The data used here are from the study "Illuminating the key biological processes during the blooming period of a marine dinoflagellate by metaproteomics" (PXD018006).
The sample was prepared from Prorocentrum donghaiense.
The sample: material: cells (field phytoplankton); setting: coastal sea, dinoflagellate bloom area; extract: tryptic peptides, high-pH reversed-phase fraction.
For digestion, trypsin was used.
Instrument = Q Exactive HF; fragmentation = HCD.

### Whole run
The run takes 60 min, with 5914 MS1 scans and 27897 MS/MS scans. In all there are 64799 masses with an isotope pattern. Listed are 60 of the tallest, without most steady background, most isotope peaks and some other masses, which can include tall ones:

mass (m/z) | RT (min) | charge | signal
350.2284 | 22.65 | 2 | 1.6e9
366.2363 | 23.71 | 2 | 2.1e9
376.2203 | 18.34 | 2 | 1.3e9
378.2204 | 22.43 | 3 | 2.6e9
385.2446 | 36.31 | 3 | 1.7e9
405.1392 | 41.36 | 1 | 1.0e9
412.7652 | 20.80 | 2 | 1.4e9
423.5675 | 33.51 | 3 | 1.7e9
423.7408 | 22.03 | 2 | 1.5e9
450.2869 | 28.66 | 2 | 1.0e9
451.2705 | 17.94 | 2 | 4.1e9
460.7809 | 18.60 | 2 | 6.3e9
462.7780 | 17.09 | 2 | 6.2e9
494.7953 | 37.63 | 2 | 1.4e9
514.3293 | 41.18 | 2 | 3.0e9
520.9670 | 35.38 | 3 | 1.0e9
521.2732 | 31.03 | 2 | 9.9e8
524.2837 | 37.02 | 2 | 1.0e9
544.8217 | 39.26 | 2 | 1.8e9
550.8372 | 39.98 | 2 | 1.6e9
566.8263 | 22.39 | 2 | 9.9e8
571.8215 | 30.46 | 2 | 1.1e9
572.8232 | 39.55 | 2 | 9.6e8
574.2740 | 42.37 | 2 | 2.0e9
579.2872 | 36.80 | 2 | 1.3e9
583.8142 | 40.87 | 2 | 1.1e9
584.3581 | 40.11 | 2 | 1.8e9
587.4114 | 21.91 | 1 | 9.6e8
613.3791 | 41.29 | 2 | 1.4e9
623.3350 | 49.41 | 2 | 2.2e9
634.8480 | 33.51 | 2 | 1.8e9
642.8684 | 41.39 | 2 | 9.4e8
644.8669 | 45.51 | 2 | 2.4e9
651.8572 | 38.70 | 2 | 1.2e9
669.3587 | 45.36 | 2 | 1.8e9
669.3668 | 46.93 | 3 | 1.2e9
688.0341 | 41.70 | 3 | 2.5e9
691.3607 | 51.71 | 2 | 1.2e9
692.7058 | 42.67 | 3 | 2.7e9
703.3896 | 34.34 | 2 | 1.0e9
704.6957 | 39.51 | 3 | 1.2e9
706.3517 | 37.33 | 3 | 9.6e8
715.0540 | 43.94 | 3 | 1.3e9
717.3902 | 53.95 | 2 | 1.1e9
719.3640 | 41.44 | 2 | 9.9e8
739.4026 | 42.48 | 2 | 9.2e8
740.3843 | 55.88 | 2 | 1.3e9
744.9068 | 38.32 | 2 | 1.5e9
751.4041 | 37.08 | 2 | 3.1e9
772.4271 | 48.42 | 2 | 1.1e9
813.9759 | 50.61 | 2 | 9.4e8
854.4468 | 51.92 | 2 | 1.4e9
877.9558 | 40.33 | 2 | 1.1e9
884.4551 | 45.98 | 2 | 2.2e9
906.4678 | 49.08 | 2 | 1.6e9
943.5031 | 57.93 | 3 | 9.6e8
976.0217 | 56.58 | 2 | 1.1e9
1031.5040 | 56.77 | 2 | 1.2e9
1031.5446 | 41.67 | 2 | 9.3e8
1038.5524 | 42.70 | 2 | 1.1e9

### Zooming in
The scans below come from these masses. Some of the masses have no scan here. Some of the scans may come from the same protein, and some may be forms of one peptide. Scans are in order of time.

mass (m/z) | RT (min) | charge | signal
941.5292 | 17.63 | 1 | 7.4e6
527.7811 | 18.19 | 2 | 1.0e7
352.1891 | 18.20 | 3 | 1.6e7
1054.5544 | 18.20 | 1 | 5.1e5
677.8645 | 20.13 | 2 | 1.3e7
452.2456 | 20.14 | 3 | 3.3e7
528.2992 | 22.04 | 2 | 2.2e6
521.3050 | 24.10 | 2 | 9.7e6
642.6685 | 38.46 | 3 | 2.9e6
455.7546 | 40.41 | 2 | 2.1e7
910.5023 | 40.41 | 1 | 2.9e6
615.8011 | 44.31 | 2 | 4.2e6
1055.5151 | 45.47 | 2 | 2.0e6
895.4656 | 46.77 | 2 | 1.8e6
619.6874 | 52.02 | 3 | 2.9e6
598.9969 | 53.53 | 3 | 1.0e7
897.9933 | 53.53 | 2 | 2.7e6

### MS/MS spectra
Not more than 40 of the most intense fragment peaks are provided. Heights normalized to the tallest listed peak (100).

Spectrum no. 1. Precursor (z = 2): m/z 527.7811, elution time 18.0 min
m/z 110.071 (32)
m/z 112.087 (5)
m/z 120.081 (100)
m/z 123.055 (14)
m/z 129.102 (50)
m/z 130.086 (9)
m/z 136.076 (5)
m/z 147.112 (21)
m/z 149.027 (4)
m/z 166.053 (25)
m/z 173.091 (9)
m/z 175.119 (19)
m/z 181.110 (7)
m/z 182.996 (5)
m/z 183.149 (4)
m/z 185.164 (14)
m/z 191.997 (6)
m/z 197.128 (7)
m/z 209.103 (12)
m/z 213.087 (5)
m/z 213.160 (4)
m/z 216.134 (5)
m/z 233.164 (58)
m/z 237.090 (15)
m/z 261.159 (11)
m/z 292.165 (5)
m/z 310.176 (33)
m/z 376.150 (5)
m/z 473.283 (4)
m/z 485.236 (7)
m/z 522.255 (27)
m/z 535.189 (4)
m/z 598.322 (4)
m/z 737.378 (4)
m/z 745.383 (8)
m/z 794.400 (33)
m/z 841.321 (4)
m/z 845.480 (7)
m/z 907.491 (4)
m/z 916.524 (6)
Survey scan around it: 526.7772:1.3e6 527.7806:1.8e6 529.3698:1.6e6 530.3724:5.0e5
Explained peaks:
147.112  y1 +K
310.176  y2 +Y
522.255  y4 +PD
737.378  y6 +SK
794.400  y7 +G
907.491  y8 +L
261.159  b2 +FL
745.383  b7
129.102  y1-H2O
130.086  y1-NH3
292.165  y2-H2O
233.164  a2
213.087  internal-PD
216.134  internal-SK
376.150  internal-PDY
120.081  F immonium
136.076  Y immonium
Candidate sequences:
1. FLGSKPDYK [0.99]
From: Helicase ATP-binding domain-containing protein (PCOR1329_LOCUS69430, A0ABN9WSY8, Prorocentrum cordatum)

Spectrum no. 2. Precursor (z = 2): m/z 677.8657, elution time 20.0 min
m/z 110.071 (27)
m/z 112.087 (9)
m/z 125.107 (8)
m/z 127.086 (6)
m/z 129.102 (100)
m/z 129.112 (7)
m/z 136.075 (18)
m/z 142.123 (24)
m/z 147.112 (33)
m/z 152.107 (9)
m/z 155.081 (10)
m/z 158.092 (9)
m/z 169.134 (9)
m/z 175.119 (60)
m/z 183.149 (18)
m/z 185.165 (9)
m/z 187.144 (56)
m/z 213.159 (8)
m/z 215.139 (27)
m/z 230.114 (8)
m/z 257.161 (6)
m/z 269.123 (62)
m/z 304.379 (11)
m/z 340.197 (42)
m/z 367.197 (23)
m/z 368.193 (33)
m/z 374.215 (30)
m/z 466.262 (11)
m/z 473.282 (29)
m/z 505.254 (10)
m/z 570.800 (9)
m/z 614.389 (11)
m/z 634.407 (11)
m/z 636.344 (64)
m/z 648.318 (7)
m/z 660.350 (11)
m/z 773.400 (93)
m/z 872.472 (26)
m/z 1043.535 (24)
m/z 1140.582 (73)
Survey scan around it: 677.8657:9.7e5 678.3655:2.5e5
Explained peaks:
175.119  y1 +R
374.215  y3 +AQ
473.282  y4 +V
636.344  y5 +Y
773.400  y6 +H
872.472  y7 +V
1043.535  y9 +GN
1140.582  y10 +P
570.800  y10 2+
215.139  b2 +LT
158.092  y1-NH3
187.144  a2
127.086  internal-PG-CO
155.081  internal-PG
269.123  internal-PGN
368.193  internal-PGNV
505.254  internal-PGNVH
110.071  H immonium
112.087  R-NH3 immonium
129.112  R immonium
136.075  Y immonium
Candidate sequences:
1. LTPGNVHYVAQR [0.99]
From: Beta-adaptin appendage C-terminal subdomain domain-containing protein (PCOR1329_LOCUS38808, A0ABN9TG33, Prorocentrum cordatum)

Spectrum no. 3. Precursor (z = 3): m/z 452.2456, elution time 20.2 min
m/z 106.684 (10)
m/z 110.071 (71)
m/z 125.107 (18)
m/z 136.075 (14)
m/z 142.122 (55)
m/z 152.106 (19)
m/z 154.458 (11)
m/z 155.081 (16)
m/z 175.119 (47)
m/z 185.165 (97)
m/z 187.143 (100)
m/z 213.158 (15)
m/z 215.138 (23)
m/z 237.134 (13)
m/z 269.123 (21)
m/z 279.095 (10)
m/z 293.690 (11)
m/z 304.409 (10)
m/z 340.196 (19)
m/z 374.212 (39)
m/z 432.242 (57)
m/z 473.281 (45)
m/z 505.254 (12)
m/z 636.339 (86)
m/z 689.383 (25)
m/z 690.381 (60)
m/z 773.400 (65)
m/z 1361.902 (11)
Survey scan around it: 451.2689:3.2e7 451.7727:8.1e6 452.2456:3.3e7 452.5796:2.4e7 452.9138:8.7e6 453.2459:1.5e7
Same neutral mass as scan 2, in a different charge state and at about the same time. Recurring here: that scan's b2, y1, y3, y4, y5 and y6.
Explained peaks:
175.119  y1 +R
374.212  y3 +AQ
473.281  y4 +V
636.339  y5 +Y
773.400  y6 +H
215.138  b2 +LT
187.143  a2
155.081  internal-PG
237.134  internal-VH
269.123  internal-PGN
110.071  H immonium
136.075  Y immonium
Candidate sequences:
1. LTPGNVHYVAQR [0.99]
From: Beta-adaptin appendage C-terminal subdomain domain-containing protein (PCOR1329_LOCUS38808, A0ABN9TG33, Prorocentrum cordatum)

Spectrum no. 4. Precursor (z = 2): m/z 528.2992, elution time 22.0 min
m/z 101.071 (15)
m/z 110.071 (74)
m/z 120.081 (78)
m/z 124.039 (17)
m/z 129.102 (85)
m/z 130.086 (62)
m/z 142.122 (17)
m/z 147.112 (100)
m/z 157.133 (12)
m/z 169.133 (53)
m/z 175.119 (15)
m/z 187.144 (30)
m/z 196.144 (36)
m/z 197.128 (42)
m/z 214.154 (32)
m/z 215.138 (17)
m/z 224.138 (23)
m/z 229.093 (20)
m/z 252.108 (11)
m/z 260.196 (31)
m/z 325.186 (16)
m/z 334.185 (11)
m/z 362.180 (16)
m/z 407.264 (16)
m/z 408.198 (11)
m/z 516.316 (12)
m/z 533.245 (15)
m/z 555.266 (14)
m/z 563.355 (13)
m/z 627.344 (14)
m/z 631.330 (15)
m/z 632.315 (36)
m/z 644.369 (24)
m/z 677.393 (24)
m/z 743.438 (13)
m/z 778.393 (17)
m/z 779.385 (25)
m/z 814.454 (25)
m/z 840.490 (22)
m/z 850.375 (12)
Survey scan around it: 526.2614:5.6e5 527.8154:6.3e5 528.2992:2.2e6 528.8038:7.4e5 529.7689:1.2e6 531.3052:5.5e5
Explained peaks:
147.112  y1 +K
260.196  y2 +L
407.264  y3 +F
563.355  y5 +GV
677.393  y6 +N
814.454  y7 +H
129.102  y1-H2O
130.086  y1-NH3
224.138  b2-H2O
362.180  b3-NH3
533.245  b5-NH3
631.330  b6-H2O
632.315  b6-NH3
778.393  b7-H2O
779.385  b7-NH3
101.071  a1
214.154  a2
252.108  internal-HN
408.198  internal-HNGV
110.071  H immonium
120.081  F immonium
Candidate sequences:
1. QLHNGVFLK [0.90]
From: 60S ribosomal protein L7 (PCOR1329_LOCUS8252, A0ABN9Q3F0, Prorocentrum cordatum)

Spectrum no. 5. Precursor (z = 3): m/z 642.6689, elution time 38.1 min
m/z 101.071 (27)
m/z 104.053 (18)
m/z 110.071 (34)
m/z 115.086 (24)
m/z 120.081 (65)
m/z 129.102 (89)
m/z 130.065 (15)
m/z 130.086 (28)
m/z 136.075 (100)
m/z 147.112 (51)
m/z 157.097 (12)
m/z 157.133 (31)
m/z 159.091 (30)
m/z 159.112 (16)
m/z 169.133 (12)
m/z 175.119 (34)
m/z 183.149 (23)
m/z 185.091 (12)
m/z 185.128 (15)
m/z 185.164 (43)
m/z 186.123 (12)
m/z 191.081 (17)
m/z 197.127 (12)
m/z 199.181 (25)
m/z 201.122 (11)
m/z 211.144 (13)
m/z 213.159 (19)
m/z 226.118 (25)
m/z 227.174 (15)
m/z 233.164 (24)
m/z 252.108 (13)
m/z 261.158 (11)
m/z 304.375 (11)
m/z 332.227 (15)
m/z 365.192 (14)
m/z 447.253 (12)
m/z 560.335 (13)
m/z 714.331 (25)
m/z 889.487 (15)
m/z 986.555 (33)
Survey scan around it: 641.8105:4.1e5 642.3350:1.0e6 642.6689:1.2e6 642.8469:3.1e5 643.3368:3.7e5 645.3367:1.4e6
Explained peaks:
147.112  y1 +K
332.227  y3 +GK
447.253  y4 +D
560.335  y5 +L
889.487  y8 +SEL
986.555  y9 +P
714.331  b5
129.102  y1-H2O
130.086  y1-NH3
365.192  internal-NHL
101.071  Q immonium
110.071  H immonium
136.075  Y immonium
159.091  W immonium
Candidate sequences:
1. YWNHLPQPSELLDGKK at M+1 [0.90]
From: Uncharacterized protein (PCOR1329_LOCUS56424, A0ABN9VDT8, Prorocentrum cordatum)

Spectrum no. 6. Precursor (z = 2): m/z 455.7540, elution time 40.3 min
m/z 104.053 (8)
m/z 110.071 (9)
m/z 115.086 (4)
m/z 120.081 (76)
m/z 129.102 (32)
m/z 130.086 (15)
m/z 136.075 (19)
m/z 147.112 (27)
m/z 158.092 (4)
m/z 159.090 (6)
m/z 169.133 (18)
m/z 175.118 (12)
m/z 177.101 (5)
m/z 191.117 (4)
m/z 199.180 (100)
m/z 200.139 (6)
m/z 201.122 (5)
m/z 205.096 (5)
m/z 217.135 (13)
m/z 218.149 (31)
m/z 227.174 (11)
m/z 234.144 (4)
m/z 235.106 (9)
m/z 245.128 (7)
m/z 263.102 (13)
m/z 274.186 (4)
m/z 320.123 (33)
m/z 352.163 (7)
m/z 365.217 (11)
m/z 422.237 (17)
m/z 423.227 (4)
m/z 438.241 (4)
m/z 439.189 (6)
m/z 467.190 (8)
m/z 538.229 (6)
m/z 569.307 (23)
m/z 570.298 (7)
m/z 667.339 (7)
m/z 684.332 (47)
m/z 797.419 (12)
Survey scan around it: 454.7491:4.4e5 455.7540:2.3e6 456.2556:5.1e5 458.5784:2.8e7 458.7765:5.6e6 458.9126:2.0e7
Explained peaks:
147.112  y1 +K
218.149  y2 +A
365.217  y3 +F
422.237  y4 +G
569.307  y5 +F
684.332  y6 +D
797.419  y7 +I
227.174  b2 +LI
129.102  y1-H2O
130.086  y1-NH3
200.139  y2-H2O
201.122  y2-NH3
199.180  a2
177.101  internal-FG-CO
205.096  internal-FG
235.106  internal-DF-CO
263.102  internal-DF
320.123  internal-DFG
352.163  internal-FGF
467.190  internal-DFGF
120.081  F immonium
Candidate sequences:
1. LIDFGFAK [0.99]
From: Aurora kinase (PCOR1329_LOCUS17216, A0ABN9R5W5, Prorocentrum cordatum)

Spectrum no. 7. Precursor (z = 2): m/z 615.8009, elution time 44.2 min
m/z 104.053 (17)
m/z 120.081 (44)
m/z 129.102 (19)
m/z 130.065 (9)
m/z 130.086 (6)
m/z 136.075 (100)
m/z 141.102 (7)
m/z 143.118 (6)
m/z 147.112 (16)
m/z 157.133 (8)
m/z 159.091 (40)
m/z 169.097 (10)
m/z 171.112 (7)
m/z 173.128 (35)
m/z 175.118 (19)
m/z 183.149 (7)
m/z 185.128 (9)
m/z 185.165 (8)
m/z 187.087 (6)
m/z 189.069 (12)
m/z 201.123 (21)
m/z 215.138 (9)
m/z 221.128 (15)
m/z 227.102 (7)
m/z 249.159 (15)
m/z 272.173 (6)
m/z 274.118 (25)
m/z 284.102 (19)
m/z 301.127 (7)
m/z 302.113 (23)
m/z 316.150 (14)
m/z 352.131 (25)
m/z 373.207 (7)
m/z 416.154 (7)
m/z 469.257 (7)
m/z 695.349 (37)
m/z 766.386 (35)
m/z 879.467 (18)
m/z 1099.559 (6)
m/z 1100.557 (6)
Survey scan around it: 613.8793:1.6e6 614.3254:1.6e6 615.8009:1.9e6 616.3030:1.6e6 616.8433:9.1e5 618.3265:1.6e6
Explained peaks:
175.118  y1 +R
469.257  y3 +FF
695.349  y5 +PE
766.386  y6 +A
879.467  y7 +I
1099.559  y9 +GY
189.069  b2 +MG
352.131  b3 +Y
141.102  internal-AP-CO
157.133  internal-IA-CO
169.097  internal-AP
185.128  internal-IA
227.102  internal-PE
104.053  M immonium
120.081  F immonium
136.075  Y immonium
1100.557  y9 iso1
Candidate sequences:
1. MGYIAPEFFR [0.99]
From: Uncharacterized protein (PCOR1329_LOCUS44804, A0ABN9U406, Prorocentrum cordatum)

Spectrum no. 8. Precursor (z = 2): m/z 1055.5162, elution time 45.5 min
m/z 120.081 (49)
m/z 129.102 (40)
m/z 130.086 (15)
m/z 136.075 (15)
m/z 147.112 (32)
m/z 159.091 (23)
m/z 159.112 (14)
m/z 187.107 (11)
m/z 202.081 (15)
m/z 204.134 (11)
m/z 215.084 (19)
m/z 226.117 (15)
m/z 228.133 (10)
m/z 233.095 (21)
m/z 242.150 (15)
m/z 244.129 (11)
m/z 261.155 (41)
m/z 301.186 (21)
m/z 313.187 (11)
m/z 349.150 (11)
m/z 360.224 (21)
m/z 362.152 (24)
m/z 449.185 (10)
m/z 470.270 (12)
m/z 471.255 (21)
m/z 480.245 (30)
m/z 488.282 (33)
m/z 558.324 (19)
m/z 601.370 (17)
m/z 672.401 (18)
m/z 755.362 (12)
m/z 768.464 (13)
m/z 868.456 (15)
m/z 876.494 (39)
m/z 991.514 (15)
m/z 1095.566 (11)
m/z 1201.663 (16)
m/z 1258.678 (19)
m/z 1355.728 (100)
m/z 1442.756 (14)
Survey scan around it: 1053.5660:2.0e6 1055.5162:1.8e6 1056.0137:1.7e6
Explained peaks:
147.112  y1 +K
261.155  y2 +N
360.224  y3 +V
488.282  y4 +Q
601.370  y5 +I
672.401  y6 +A
876.494  y8 +GF
991.514  y9 +N[Deamidated]
1201.663  y11 +PL
1258.678  y12 +G
1355.728  y13 +P
1442.756  y14 +S
233.095  b2 +MT
129.102  y1-H2O
130.086  y1-NH3
244.129  y2-NH3
470.270  y4-H2O
471.255  y4-NH3
215.084  b2-H2O
362.152  b3-H2O
449.185  b4-H2O
202.081  internal-SN
228.133  internal-QV
242.150  internal-IQ
313.187  internal-AIQ
349.150  internal-FSN
480.245  internal-PGPLN[Deamidated]
120.081  F immonium
Candidate sequences:
1. MTFSNSSPGPLN[Deamidated]GFAIQVNK [0.99]
From: Beta-adaptin appendage C-terminal subdomain domain-containing protein (PCOR1329_LOCUS38808, A0ABN9TG33, Prorocentrum cordatum)

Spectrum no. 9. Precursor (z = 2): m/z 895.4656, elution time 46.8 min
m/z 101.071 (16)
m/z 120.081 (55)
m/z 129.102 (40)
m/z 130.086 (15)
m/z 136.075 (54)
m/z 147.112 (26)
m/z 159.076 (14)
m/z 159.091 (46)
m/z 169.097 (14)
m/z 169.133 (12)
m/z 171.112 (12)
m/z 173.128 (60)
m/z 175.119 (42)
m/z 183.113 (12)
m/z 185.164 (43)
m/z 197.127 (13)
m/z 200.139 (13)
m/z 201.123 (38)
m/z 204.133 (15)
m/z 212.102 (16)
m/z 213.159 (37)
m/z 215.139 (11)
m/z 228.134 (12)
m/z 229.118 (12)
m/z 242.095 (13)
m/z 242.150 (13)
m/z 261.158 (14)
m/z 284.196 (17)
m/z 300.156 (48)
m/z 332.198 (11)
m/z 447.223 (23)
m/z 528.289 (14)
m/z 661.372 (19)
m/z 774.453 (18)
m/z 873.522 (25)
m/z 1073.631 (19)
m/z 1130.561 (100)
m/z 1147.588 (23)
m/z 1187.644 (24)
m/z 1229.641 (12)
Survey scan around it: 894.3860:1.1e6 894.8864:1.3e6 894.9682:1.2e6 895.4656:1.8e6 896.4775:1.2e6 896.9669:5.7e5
Explained peaks:
175.119  y1 +R
528.289  y4 +PQQ
1130.561  y10
1229.641  y11 +V
229.118  b2 +LD
300.156  b3 +A
201.123  a2
332.198  internal-ALF
447.223  internal-DALF
101.071  Q immonium
120.081  F immonium
Candidate sequences:
1. LDALFVPSSLSMPQQR at M+1 [0.75]
2. other [0.25]
From: Rhodanese domain-containing protein (PCOR1329_LOCUS43293, A0ABN9TXI8, Prorocentrum cordatum), if the peptide is right

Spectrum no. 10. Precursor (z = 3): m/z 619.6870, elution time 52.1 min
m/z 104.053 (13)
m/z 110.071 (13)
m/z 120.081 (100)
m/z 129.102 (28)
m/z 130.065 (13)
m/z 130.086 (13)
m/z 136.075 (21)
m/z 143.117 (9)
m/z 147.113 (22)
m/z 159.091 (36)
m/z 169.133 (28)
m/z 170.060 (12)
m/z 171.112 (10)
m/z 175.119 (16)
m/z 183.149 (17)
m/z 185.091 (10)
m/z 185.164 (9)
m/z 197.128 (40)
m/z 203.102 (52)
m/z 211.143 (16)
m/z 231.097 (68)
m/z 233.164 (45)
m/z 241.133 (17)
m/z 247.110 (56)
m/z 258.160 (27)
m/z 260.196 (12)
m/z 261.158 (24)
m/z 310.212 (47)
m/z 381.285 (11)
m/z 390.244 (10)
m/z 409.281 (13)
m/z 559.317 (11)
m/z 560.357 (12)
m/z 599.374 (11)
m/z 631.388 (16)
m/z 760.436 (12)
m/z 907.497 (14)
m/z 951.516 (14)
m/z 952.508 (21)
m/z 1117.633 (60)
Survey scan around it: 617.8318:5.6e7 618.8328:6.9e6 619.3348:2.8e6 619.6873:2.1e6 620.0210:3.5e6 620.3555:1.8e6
Explained peaks:
175.119  y1 +R
390.244  y3 +SK
560.357  y5 +AV
631.388  y6 +A
760.436  y7 +E
907.497  y8 +F
1117.633  y10 +PL
559.317  y10 2+
231.097  b2 +TE
203.102  a2
310.212  internal-PVL
409.281  internal-PVLV
120.081  F immonium
Candidate sequences:
1. TETPVLVPLFEAAVSKR [0.99]
From: Beta-adaptin appendage C-terminal subdomain domain-containing protein (PCOR1329_LOCUS38808, A0ABN9TG33, Prorocentrum cordatum)

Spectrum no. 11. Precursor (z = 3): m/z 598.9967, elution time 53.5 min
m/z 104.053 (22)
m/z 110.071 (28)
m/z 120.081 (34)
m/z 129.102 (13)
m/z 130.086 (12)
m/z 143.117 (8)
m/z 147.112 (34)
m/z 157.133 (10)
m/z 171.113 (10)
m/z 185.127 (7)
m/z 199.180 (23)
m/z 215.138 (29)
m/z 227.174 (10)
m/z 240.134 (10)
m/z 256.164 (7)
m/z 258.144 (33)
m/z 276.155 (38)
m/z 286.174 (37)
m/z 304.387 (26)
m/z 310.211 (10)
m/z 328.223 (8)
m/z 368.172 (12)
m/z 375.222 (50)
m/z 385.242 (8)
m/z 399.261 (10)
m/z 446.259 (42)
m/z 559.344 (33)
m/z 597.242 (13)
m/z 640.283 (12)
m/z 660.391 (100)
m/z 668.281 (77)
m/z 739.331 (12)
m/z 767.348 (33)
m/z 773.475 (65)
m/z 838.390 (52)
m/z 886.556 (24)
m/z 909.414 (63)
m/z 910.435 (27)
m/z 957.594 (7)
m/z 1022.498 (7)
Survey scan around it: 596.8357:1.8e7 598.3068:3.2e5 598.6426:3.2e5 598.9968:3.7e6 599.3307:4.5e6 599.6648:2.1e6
Explained peaks:
147.112  y1 +K
276.155  y2 +E
375.222  y3 +V
446.259  y4 +A
559.344  y5 +L
660.391  y6 +T
773.475  y7 +L
886.556  y8 +L
957.594  y9 +A
368.172  b3 +MVH
597.242  b5 +DN
668.281  b6 +A
767.348  b7 +V
838.390  b8 +A
909.414  b9 +A
1022.498  b10 +L
129.102  y1-H2O
130.086  y1-NH3
258.144  y2-H2O
640.283  a6
143.117  internal-AV-CO
157.133  internal-AL-CO
171.113  internal-AV
185.127  internal-AL
199.180  internal-LL-CO
215.138  internal-LT
227.174  internal-LL
256.164  internal-AAL
286.174  internal-TLA
310.211  internal-LLT-H2O
328.223  internal-LLT
385.242  internal-TLAV
399.261  internal-ALLT
104.053  M immonium
110.071  H immonium
Candidate sequences:
1. MVHDNAVAALLTLAVEK [0.99]
From: HEAT repeat-containing protein 1 (PCOR1329_LOCUS13806, A0ABN9QPJ9, Prorocentrum cordatum)

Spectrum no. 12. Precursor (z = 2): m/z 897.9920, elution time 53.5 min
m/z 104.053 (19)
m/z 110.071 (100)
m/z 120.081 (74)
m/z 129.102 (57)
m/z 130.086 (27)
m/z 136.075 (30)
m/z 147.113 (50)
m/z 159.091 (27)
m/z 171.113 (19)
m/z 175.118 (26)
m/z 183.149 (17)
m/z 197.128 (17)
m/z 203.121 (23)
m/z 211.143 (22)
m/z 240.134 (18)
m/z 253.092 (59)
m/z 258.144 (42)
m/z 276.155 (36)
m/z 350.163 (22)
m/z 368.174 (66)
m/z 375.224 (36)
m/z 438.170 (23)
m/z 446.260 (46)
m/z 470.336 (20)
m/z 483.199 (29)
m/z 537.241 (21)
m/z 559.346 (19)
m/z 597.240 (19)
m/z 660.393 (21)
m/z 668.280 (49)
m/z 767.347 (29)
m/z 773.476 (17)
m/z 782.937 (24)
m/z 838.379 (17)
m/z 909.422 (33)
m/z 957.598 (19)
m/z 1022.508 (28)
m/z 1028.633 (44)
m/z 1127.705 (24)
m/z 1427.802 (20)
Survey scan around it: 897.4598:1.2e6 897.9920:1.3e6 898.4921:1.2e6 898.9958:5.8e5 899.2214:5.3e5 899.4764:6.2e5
The same neutral mass as scan 11, in a different charge state and at about the same time. The peaks in common include that scan's y1, y2, y3, y4, y5, y6, y7 and y9.
Explained peaks:
147.113  y1 +K
276.155  y2 +E
375.224  y3 +V
446.260  y4 +A
559.346  y5 +L
660.393  y6 +T
773.476  y7 +L
957.598  y9 +AL
1028.633  y10 +A
1127.705  y11 +V
1427.802  y14 +DNA
782.937  y15 2+ +H
368.174  b3 +MVH
483.199  b4 +D
597.240  b5 +N
668.280  b6 +A
767.347  b7 +V
838.379  b8 +A
909.422  b9 +A
1022.508  b10 +L
129.102  y1-H2O
130.086  y1-NH3
258.144  y2-H2O
350.163  b3-H2O
203.121  a2
171.113  internal-AV
253.092  internal-HD
438.170  internal-HDNA
104.053  M immonium
110.071  H immonium
Candidate sequences:
1. MVHDNAVAALLTLAVEK [0.99]
From: HEAT repeat-containing protein 1 (PCOR1329_LOCUS13806, A0ABN9QPJ9, Prorocentrum cordatum)

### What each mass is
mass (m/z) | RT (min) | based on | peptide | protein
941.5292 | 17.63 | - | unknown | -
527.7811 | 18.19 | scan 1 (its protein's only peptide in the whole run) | FLGSKPDYK | Helicase ATP-binding domain-containing protein (A0ABN9WSY8) (rests on one peptide)
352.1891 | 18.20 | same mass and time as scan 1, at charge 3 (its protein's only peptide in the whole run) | FLGSKPDYK | Helicase ATP-binding domain-containing protein (A0ABN9WSY8) (rests on one peptide)
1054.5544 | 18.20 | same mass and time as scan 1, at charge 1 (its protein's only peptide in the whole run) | FLGSKPDYK | Helicase ATP-binding domain-containing protein (A0ABN9WSY8) (rests on one peptide)
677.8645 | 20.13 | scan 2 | LTPGNVHYVAQR | Beta-adaptin appendage C-terminal subdomain domain-containing protein (A0ABN9TG33)
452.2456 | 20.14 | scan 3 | LTPGNVHYVAQR | Beta-adaptin appendage C-terminal subdomain domain-containing protein (A0ABN9TG33)
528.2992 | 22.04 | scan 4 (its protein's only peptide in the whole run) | QLHNGVFLK | 60S ribosomal protein L7 (A0ABN9Q3F0) (rests on one peptide)
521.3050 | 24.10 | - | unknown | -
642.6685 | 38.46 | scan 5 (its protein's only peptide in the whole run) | YWNHLPQPSELLDGKK at M+1 | Uncharacterized protein (A0ABN9VDT8) (rests on one peptide)
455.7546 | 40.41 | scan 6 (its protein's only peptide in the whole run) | LIDFGFAK | Aurora kinase (A0ABN9R5W5) (rests on one peptide)
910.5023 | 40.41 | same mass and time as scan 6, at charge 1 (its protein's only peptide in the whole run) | LIDFGFAK | Aurora kinase (A0ABN9R5W5) (rests on one peptide)
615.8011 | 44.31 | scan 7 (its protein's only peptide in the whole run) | MGYIAPEFFR | Uncharacterized protein (A0ABN9U406) (rests on one peptide)
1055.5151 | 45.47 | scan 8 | MTFSNSSPGPLN[Deamidated]GFAIQVNK | Beta-adaptin appendage C-terminal subdomain domain-containing protein (A0ABN9TG33)
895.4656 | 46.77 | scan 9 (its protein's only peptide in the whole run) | LDALFVPSSLSMPQQR at M+1 (uncertain) | Rhodanese domain-containing protein (A0ABN9TXI8), if the peptide is right (rests on one peptide)
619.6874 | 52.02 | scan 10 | TETPVLVPLFEAAVSKR | Beta-adaptin appendage C-terminal subdomain domain-containing protein (A0ABN9TG33)
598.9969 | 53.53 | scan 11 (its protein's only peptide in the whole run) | MVHDNAVAALLTLAVEK | HEAT repeat-containing protein 1 (A0ABN9QPJ9) (rests on one peptide)
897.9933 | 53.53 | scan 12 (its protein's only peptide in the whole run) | MVHDNAVAALLTLAVEK | HEAT repeat-containing protein 1 (A0ABN9QPJ9) (rests on one peptide)

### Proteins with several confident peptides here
- Scans 2, 3, 8 and 10: 3 peptides of Beta-adaptin appendage C-terminal subdomain domain-containing protein (PCOR1329_LOCUS38808, A0ABN9TG33, Prorocentrum cordatum). These scans cover residues 63-82, 193-204 and 244-260 of its 264 residues.